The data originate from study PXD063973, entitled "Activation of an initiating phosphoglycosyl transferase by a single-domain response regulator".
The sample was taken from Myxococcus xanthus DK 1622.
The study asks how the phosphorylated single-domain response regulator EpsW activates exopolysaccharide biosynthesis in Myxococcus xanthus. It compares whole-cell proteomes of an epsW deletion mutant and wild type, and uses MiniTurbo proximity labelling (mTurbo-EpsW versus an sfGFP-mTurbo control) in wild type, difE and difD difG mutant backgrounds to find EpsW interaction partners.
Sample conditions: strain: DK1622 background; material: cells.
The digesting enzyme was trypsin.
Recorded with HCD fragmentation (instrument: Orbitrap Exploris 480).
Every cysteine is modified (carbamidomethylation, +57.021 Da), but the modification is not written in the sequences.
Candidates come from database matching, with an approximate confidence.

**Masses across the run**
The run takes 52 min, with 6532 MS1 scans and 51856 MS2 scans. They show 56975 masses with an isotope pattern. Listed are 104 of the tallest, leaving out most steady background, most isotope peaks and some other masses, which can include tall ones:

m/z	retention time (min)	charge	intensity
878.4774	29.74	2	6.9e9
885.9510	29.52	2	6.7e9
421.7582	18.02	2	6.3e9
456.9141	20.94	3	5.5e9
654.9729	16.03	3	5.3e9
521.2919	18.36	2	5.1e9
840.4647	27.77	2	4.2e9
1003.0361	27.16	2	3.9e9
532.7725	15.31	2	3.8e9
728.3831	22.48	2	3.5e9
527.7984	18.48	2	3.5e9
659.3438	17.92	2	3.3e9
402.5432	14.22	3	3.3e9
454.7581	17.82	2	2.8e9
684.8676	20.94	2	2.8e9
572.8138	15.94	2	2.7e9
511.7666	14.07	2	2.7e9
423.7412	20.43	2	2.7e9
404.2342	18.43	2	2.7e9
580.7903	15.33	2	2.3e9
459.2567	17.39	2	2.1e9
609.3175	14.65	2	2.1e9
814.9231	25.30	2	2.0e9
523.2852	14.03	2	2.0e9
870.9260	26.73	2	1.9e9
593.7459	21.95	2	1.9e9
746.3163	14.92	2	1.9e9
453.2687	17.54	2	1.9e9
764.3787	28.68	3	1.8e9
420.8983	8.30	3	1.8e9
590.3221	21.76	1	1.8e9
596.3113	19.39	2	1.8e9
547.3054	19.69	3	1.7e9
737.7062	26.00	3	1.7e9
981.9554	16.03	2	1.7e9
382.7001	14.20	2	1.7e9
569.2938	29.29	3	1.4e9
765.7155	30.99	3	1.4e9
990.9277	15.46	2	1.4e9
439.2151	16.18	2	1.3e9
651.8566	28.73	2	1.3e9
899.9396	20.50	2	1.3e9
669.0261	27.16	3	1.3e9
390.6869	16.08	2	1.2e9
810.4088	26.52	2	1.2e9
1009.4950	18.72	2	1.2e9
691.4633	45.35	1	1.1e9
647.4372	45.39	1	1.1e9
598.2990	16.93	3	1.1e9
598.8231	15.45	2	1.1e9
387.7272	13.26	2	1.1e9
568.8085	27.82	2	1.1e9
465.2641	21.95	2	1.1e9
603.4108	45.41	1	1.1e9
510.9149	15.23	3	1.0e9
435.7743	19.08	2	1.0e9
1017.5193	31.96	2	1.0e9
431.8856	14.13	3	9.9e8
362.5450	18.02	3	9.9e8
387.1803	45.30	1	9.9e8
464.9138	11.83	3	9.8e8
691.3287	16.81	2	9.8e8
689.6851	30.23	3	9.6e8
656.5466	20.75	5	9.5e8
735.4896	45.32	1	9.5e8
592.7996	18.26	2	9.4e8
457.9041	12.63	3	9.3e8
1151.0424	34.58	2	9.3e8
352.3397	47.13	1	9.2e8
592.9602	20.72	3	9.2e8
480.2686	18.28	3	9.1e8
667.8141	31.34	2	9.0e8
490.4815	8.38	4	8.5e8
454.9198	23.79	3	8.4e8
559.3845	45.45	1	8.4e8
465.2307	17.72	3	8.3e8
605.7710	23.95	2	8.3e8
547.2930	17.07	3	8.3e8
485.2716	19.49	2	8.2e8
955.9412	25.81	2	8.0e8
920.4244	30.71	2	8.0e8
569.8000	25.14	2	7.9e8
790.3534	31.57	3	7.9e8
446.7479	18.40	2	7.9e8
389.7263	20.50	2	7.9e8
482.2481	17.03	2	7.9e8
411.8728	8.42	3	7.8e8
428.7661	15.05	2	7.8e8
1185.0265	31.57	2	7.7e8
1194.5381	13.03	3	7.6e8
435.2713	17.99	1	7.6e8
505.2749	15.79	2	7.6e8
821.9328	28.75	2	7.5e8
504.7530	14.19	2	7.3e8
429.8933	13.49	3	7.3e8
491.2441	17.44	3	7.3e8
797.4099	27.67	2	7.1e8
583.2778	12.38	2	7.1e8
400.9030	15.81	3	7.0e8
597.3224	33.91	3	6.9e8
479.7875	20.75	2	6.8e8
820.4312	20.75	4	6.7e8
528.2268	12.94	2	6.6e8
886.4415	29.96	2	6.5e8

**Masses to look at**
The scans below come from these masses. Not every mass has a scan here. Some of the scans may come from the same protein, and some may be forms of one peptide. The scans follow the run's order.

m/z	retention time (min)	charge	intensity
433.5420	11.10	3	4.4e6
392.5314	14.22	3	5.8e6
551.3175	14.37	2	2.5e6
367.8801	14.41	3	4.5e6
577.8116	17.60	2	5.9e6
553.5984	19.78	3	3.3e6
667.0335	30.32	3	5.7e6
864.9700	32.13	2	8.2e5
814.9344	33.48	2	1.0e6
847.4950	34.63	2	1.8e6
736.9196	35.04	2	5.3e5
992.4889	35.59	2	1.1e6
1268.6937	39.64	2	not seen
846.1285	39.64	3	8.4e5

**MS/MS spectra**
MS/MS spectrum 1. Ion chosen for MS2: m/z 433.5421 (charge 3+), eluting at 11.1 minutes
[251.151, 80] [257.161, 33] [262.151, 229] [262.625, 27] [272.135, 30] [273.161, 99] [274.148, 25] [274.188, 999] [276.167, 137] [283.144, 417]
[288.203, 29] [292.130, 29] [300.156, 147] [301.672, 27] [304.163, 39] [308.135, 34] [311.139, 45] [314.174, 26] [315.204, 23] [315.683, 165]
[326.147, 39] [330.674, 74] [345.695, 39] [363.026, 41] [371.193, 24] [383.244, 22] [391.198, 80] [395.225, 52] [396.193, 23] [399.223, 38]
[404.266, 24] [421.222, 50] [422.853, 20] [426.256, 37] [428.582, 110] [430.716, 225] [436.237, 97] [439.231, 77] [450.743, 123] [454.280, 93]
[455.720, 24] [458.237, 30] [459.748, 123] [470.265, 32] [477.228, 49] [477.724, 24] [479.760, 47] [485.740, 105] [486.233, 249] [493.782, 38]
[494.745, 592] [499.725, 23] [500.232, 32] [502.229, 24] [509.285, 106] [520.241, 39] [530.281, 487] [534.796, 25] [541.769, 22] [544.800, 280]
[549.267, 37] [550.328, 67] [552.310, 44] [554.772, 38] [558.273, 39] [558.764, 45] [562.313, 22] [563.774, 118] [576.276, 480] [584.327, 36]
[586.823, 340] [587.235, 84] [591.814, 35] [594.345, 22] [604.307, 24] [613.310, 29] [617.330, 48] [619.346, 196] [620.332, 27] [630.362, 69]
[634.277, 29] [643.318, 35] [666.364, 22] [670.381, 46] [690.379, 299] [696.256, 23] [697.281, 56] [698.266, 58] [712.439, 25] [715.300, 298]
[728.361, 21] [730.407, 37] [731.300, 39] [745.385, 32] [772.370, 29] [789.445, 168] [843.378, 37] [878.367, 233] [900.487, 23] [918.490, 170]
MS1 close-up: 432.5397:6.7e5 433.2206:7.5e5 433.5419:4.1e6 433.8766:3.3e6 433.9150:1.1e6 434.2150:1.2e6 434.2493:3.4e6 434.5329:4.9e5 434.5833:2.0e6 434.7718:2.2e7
Marked peaks:
y2 +VR 274.188
y4^2+ +RD 273.161
y5^2+ +D 330.674
y7^2+ +AE 430.716
y8^2+ +Q 494.745
y9^2+ +Y 576.276
b2 +FY 311.139
y2-NH3 257.161
y5-NH3 643.318
y8-H2O^2+ 485.740
y8-NH3^2+ 486.233
a2 283.144
Sequences that fit: {"FYQAEDRDVR": 0.99}

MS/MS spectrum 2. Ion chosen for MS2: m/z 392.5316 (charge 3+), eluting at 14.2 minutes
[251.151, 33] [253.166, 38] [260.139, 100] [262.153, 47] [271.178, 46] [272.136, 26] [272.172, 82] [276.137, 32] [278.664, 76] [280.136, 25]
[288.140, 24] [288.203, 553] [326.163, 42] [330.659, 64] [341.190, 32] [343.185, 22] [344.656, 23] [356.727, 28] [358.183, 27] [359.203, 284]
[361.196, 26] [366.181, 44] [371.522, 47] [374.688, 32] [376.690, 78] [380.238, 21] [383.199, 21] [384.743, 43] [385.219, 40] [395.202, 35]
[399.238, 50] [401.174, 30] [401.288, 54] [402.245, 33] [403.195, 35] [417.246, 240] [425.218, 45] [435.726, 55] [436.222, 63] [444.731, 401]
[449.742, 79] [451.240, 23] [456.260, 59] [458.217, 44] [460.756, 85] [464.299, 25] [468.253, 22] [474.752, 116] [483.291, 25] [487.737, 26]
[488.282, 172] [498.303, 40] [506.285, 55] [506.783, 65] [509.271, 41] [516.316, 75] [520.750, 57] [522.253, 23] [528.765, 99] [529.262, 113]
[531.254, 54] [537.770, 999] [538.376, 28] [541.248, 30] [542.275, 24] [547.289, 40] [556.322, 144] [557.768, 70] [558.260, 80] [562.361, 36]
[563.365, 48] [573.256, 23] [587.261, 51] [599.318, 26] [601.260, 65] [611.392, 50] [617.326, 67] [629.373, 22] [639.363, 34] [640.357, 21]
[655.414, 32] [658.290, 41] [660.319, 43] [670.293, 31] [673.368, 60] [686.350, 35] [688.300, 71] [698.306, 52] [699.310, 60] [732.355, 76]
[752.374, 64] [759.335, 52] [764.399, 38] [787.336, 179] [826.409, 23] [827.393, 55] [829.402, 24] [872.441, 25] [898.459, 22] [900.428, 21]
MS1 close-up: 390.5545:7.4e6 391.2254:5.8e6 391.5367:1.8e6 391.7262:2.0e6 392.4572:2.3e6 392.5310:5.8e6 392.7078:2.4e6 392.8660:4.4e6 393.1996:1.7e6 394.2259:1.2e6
Marked peaks:
y2 +IR 288.203
y3 +E 417.246
y4 +A 488.282
y5 +E 617.326
y6 +D 732.355
y7^2+ +R 444.731
y8^2+ +W 537.770
b4^2+ 280.136
b5 +E 688.300
b5^2+ 344.656
b6 +A 759.335
y2-NH3 271.178
y3-H2O 399.238
y5-H2O 599.318
y7-H2O^2+ 435.726
y7-NH3^2+ 436.222
y8-H2O^2+ 528.765
y8-NH3^2+ 529.262
b4-H2O 541.248
b5-H2O 670.293
a2 260.139
int(RD) 272.136
int(WR) 343.185
int(WRD) 458.217
int(WRDE) 587.261
Sequences that fit: {"TWRDEAEIR": 0.99}

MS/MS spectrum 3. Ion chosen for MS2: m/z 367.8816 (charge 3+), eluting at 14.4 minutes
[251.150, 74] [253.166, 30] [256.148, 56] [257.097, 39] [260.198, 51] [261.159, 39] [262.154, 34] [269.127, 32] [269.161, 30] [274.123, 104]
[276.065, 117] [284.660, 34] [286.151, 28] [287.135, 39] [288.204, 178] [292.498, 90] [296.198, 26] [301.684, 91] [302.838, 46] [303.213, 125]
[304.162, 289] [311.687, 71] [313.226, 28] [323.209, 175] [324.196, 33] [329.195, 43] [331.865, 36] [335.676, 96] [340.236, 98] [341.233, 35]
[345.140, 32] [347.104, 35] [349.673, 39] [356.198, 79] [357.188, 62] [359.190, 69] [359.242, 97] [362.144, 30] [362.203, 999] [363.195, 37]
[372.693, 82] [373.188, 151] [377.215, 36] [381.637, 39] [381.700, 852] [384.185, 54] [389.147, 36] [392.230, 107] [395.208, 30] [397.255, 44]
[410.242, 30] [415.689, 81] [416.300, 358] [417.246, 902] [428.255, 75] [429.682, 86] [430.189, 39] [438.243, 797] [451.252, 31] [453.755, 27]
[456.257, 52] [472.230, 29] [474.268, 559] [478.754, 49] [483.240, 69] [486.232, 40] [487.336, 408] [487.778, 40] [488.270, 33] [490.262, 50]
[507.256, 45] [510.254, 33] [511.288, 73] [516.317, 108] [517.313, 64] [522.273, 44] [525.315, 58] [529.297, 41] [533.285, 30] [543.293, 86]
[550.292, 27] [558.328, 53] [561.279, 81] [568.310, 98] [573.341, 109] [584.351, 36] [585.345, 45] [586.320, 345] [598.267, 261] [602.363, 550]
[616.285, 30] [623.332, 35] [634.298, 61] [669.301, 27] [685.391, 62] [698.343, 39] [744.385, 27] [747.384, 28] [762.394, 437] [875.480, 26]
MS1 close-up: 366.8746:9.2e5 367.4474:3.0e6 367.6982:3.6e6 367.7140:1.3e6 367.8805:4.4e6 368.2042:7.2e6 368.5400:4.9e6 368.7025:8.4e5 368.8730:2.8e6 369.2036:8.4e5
Marked peaks:
y2 +ER 304.162
y3 +L 417.246
y4 +V 516.317
y5 +G 573.341
y7^2+ +DT 395.208
b3 +KLA 313.226
b4 +D 428.255
b5 +T 529.297
b6 +G 586.320
b7 +V 685.391
y2-H2O 286.151
y2-NH3 287.135
y9-NH3^2+ 478.754
b3-NH3 296.198
b4-H2O 410.242
b5-H2O 511.288
b5-H2O^2+ 256.148
b6-H2O 568.310
b6-H2O^2+ 284.660
a6 558.328
p-NH3^3+ 362.203
int(ADTG) 345.140
Sequences that fit: {"KLADTGVLER": 0.99}
Probable co-eluting peptide: QVLCDALRK (3+, m/z 368.20): y2 303.213, y3 416.300, y4 487.336, y5 602.363, y6 762.394, y7 875.480

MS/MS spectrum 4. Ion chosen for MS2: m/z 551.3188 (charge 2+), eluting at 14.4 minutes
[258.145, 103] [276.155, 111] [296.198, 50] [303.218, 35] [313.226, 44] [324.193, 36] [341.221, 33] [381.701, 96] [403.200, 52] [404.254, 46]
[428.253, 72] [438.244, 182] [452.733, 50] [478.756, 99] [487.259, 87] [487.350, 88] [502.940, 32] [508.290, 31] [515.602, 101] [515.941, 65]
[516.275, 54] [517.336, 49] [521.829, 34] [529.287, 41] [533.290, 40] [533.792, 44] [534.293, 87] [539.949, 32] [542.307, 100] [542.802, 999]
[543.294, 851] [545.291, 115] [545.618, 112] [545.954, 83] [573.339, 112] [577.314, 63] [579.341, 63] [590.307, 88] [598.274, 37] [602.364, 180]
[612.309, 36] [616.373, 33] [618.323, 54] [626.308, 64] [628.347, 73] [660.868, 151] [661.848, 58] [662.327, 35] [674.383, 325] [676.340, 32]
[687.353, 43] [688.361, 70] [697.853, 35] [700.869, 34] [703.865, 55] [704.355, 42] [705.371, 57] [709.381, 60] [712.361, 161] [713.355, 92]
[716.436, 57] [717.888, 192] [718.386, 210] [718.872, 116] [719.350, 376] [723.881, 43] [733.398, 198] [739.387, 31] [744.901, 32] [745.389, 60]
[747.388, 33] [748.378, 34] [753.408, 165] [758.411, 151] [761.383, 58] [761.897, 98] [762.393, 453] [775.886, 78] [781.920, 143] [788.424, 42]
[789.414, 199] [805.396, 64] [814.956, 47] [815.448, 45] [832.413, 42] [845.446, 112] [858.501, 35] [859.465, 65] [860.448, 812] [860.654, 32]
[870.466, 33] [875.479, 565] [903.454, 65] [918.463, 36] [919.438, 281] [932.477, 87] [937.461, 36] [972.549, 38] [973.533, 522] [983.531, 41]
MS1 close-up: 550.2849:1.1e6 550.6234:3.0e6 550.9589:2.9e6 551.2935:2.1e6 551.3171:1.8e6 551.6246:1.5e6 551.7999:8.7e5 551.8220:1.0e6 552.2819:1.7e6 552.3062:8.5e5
The same neutral mass as scan 3, in a different charge state and at about the same time. Shared peaks include that scan's b3, b4 and y5.
Marked peaks:
y5 573.339
y6 +T 674.383
y7 +D 789.414
y8 +A 860.448
y9 +L 973.533
b3 +KLA 313.226
b4 +D 428.253
y9-NH3^2+ 478.756
b3-NH3 296.198
p-H2O^2+ 542.307
p-NH3^2+ 542.802
int(TGV) 258.145
Sequences that fit: {"KLADTGVLER": 0.95}

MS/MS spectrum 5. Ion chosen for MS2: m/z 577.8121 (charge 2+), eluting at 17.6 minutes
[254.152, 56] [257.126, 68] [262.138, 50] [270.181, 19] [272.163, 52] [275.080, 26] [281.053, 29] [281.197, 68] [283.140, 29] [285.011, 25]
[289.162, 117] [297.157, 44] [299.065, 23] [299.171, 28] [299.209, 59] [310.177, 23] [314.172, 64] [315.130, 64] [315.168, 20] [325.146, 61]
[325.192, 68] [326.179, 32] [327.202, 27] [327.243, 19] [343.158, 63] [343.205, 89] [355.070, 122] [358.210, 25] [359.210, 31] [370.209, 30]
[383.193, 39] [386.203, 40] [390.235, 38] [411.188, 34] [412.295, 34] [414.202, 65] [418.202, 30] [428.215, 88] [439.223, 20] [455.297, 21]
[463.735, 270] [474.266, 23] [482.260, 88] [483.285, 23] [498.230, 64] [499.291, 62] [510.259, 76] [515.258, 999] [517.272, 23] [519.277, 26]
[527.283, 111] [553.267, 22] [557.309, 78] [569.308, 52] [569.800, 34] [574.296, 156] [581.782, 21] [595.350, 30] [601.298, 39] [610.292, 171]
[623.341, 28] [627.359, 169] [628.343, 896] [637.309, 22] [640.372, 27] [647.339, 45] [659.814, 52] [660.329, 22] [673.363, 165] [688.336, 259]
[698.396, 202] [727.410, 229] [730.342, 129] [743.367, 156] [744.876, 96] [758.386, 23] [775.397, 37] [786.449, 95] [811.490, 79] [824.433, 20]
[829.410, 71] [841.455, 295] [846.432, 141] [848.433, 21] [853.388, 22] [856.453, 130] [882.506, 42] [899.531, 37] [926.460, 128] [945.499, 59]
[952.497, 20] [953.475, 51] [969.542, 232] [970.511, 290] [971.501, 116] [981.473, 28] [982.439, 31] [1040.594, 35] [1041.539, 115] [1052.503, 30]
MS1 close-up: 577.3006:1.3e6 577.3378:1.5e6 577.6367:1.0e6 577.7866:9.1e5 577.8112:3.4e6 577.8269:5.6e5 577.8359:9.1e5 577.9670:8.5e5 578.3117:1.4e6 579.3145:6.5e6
Marked peaks:
y2 +NR 289.162
y3 +E 418.202
y4 +P 515.258
y5 +L 628.343
y6 +V 727.410
y7 +N 841.455
y9 +AE 1041.539
b3 +LAE 314.172
b4 +N 428.215
b5 +V 527.283
b6 +L 640.372
y4-NH3 498.230
y7-NH3 824.433
y8-NH3 953.475
b4-NH3 411.188
b5-NH3 510.259
b6-NH3 623.341
a5 499.291
int(AEN) 315.130
int(NVL) 327.202
int(AENV) 414.202
Sequences that fit: {"LAENVLPENR": 0.99}

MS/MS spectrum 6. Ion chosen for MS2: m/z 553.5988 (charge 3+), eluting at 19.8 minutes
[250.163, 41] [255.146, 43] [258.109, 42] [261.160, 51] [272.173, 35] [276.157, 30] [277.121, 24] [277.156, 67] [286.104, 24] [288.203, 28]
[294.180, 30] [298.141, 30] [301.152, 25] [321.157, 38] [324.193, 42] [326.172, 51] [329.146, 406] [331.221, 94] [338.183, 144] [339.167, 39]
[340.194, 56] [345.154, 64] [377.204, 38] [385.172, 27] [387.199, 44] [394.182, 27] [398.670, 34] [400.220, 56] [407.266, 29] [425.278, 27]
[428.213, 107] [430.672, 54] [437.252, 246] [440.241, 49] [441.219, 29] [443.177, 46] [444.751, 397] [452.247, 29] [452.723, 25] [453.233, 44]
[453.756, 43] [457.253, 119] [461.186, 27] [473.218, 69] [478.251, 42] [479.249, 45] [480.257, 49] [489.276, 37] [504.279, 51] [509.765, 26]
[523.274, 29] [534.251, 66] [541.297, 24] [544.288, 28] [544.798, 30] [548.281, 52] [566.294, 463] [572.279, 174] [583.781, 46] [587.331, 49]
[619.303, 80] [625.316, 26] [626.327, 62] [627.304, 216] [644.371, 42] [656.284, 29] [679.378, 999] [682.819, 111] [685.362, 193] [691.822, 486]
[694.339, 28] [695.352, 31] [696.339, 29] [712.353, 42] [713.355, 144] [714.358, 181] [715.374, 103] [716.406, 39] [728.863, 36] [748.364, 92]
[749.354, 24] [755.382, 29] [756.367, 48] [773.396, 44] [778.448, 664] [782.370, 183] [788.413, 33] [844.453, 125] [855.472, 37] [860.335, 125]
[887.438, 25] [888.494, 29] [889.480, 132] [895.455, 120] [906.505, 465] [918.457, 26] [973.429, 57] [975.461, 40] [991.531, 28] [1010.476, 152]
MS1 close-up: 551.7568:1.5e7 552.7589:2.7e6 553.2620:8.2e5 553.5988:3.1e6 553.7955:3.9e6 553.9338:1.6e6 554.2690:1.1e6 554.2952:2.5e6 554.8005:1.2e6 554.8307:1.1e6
Marked peaks:
y2 +RR 331.221
y6 773.396
y6^2+ 387.199
y7^2+ +M 452.723
y8^2+ +Y 534.251
y9^2+ +V 583.781
y10^2+ +S 627.304
y11^2+ +E 691.822
y12^2+ +I 748.364
b2 +YI 277.156
y6-H2O 755.382
y6-NH3 756.367
y11-H2O^2+ 682.819
Sequences that fit: {"YIESVYMPTEDRR": 0.90}
Probable co-eluting peptide: AEQVLEVYR (2+, m/z 553.80): b3 329.146, y2 338.183, b4 428.213, y3 437.252, b5 541.297, y4 566.294, y5 679.378, y6 778.448, y7 906.505

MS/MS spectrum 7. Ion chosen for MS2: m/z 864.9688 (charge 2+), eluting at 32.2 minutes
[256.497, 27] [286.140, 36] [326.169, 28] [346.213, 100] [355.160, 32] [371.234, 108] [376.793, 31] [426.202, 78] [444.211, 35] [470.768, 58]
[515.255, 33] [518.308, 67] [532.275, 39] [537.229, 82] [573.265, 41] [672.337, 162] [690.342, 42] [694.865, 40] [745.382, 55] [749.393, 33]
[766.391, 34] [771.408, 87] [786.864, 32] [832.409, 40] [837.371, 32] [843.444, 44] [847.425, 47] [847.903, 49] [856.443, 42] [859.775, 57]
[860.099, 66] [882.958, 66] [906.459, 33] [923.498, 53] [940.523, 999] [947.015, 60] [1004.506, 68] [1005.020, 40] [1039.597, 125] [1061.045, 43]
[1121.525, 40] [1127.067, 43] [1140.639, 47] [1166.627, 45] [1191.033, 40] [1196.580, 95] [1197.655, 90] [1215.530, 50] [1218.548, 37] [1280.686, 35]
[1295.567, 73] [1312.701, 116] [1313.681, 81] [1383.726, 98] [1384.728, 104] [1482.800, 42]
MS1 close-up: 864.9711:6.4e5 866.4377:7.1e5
Marked peaks:
y3 +PVR 371.234
y4 +F 518.308
y8 940.523
y8^2+ 470.768
y9 +V 1039.597
y10 +T 1140.639
y11 +G 1197.655
y12 +D 1312.701
y13 +A 1383.726
y14 +V 1482.800
b3 +VFV 346.213
b5 +AD 532.275
b7 +GT 690.342
y8-NH3 923.498
b7-H2O 672.337
b8-H2O 771.408
p-NH3^2+ 856.443
int(VAD) 286.140
int(PEV) 326.169
y13 iso1 1384.728
Sequences that fit: {"VFVADGTVPPEVFPVR": 0.99}

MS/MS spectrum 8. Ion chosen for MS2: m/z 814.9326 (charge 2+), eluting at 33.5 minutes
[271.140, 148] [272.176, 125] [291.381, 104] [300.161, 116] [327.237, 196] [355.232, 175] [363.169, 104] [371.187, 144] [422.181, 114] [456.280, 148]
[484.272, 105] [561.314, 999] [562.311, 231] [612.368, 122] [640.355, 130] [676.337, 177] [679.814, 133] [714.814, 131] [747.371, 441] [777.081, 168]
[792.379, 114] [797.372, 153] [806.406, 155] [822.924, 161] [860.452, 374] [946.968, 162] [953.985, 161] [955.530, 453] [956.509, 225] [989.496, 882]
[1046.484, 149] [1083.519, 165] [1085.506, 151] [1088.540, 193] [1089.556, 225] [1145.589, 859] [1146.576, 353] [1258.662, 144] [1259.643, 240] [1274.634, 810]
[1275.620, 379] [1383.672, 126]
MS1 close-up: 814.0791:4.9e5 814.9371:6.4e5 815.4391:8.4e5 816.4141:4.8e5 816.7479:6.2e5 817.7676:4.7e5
Marked peaks:
y5 561.314
y6 +D 676.337
y7 +A 747.371
y8 +L 860.452
y9 +E 989.496
y11 +GV 1145.589
y12 +E 1274.634
b4 355.232
b5 +E 484.272
b7 +GV 640.355
a4 327.237
a5 456.280
a7 612.368
p-NH3^2+ 806.406
Sequences that fit: {"AGLIEGVELADPAAFR": 0.90}

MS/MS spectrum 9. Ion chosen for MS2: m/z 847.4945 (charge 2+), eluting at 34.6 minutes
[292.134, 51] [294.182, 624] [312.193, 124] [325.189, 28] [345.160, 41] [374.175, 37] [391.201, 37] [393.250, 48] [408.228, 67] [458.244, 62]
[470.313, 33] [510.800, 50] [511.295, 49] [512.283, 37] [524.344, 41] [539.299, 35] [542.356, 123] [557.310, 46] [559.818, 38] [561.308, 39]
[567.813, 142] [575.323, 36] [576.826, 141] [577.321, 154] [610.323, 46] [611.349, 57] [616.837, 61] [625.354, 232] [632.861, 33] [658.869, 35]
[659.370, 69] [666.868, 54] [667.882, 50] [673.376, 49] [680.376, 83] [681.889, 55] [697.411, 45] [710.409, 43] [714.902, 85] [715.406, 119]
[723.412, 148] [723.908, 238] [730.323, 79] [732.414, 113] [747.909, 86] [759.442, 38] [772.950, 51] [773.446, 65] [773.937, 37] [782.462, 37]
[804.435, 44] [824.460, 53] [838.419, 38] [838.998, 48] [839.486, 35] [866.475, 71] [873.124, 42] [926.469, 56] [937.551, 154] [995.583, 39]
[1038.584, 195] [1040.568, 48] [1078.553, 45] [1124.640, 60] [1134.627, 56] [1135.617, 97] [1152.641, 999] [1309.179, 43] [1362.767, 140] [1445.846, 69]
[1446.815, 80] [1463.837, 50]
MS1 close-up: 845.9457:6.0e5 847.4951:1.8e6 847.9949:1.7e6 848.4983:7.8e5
Marked peaks:
y5 542.356
b4 470.313
b8 824.460
b9 +L 937.551
b10 +T 1038.584
b11 +N 1152.641
b11^2+ 576.826
b12^2+ +P 625.354
b13 +L 1362.767
b13^2+ 681.889
b14 +T 1463.837
b14^2+ 732.414
y5-H2O 524.344
b10-H2O^2+ 510.800
b10-NH3^2+ 511.295
b11-H2O 1134.627
b11-NH3 1135.617
b11-H2O^2+ 567.813
b12-NH3^2+ 616.837
b13-NH3^2+ 673.376
b14-NH3 1446.815
b14-H2O^2+ 723.412
b14-NH3^2+ 723.908
b15-H2O^2+ 772.950
b15-NH3^2+ 773.446
a11 1124.640
p-NH3^2+ 838.998
int(PLT-H2O) 294.182
int(PLT) 312.193
int(NPL) 325.189
Sequences that fit: {"LISRPEAGLTNPLTVL": 0.99}

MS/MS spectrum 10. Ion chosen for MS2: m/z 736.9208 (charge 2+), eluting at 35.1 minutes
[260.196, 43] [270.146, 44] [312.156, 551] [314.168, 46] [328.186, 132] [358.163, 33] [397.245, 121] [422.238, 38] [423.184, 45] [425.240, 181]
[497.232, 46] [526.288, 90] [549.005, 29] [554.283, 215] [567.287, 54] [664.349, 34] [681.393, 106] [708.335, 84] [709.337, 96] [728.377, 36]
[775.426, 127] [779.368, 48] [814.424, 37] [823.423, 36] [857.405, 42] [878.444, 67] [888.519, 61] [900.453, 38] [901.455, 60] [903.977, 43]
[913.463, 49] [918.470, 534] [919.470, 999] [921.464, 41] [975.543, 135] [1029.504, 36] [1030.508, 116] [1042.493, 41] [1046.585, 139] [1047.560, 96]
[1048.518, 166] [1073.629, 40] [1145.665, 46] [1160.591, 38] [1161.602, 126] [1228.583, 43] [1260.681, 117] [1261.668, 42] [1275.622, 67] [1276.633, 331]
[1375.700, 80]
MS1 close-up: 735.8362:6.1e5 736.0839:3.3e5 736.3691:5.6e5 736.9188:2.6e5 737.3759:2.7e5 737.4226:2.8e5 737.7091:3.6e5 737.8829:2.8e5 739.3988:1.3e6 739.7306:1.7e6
Marked peaks:
y7 775.426
y8 +L 888.519
y9 +S 975.543
y10 +A 1046.585
y11 +V 1145.665
y12 +D 1260.681
b3 +LVD 328.186
Sequences that fit: {"LVDVASLSLEALSR": 0.90}

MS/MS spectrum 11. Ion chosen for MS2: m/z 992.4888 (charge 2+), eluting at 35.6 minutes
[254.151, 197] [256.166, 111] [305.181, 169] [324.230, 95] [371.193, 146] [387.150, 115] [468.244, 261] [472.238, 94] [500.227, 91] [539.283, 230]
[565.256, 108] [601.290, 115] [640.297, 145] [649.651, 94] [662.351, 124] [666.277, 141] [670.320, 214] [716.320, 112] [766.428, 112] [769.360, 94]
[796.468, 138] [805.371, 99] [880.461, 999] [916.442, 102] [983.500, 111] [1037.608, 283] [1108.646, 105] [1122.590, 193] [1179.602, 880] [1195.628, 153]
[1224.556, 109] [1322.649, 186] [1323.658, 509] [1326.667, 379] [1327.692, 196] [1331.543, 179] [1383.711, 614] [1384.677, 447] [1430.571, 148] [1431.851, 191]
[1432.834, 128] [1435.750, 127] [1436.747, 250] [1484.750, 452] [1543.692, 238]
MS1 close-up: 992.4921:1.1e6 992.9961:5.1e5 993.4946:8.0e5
Marked peaks:
y3 +SAK 305.181
y4 +Y 468.244
y5 +A 539.283
y6 +M 670.320
y8 +PI 880.461
y10 +EL 1122.590
y11 +G 1179.602
y12 +F 1326.667
y13 +G 1383.711
y14 +T 1484.750
b3 +AAL 256.166
b4 +D 371.193
b5 +E 500.227
b6 +T 601.290
b8 +GF 805.371
b7-H2O 640.297
a5 472.238
p-H2O^2+ 983.500
int(LPI) 324.230
Sequences that fit: {"AALDETGFGELPIMAYSAK": 0.99}

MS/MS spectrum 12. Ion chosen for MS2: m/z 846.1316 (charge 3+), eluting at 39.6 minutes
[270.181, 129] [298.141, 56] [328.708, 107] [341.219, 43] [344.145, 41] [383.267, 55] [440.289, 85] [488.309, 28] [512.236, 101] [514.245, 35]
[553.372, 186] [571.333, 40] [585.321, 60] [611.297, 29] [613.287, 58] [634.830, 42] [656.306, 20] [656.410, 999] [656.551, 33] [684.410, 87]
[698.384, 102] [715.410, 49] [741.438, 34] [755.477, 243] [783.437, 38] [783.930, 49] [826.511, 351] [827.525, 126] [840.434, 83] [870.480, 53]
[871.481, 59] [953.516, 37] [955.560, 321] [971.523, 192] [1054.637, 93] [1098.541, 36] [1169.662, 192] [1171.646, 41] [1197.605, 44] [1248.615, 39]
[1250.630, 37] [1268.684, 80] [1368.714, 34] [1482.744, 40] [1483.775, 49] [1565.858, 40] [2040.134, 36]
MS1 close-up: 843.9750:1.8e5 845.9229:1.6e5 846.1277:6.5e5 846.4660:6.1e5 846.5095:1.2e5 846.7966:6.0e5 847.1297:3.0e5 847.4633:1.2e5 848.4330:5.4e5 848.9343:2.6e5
Marked peaks:
y6 656.410
y6^2+ 328.708
y7 +V 755.477
y8 +A 826.511
y9 +E 955.560
y10 +V 1054.637
y11 +D 1169.662
y11^2+ 585.321
y15 1565.858
y15^2+ 783.437
b3 +AVV 270.181
b4 +L 383.267
b5 +G 440.289
b6 +L 553.372
b7 +M 684.410
b8 +G 741.438
b9 +E 870.480
b10 +T 971.523
b12 +PE 1197.605
b15 +AVD 1482.744
b10-H2O 953.516
b13-H2O 1250.630
p^2+ 1268.684
int(PEA) 298.141
int(DVE) 344.145
int(PEAVD) 512.236
Sequences that fit: {"AVVLGLMGETPEAVDVEAVPAIISR": 0.99}

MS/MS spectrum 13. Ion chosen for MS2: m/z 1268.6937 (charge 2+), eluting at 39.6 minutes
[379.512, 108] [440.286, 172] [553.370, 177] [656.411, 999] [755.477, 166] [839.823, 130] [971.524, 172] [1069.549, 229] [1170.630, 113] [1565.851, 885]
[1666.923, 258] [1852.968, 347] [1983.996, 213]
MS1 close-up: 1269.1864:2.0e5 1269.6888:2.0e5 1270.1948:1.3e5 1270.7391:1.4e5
The same neutral mass as scan 12, in a different charge state and at about the same time. Shared peaks include that scan's b5, b6, b10, y6, y7 and y15.
Marked peaks:
y6 656.411
y7 +V 755.477
y15 1565.851
y18 +GET 1852.968
y19 +M 1983.996
b5 440.286
b6 +L 553.370
b10 971.524
Sequences that fit: {"AVVLGLMGETPEAVDVEAVPAIISR": 0.90}

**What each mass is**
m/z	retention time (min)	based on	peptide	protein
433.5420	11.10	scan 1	FYQAEDRDVR	Membrane protein (Q1D376)
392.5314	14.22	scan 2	TWRDEAEIR	sdaA
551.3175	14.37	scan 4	KLADTGVLER	sdaA
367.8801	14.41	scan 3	KLADTGVLER	sdaA
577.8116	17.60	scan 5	LAENVLPENR	Membrane protein (Q1D376)
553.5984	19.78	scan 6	YIESVYMPTEDRR	rlmN2
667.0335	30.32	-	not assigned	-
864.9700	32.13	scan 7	VFVADGTVPPEVFPVR	Polyketide synthase type I (Q1D4E7)
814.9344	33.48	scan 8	AGLIEGVELADPAAFR	Polyketide synthase type I (Q1D4E7)
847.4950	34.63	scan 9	LISRPEAGLTNPLTVL	sdaA
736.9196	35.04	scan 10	LVDVASLSLEALSR	rlmN2
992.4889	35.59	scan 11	AALDETGFGELPIMAYSAK	hemB
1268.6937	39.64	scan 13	AVVLGLMGETPEAVDVEAVPAIISR	sdaA
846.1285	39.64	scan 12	AVVLGLMGETPEAVDVEAVPAIISR	sdaA

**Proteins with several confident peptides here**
- Scans 1 and 5: 2 peptides of Membrane protein (MXAN_4735, Q1D376). These scans cover residues 84-93 and 111-120 of its 415 residues.
- Scans 2, 3, 4, 9, 12 and 13: 4 peptides of L-serine dehydratase (sdaA, Q1CZ56). These scans cover residues 33-42, 66-90, 204-212 and 253-268 of its 471 residues.
- Scans 6 and 10: 2 peptides of Dual-specificity RNA methyltransferase RlmN 2 (rlmN2, Q1D6I6). These scans cover residues 23-36 and 111-123 of its 378 residues.
- Scans 7 and 8: 2 peptides of Polyketide synthase type I (MXAN_4301, Q1D4E7). These scans cover residues 89-104 and 557-572 of its 761 residues.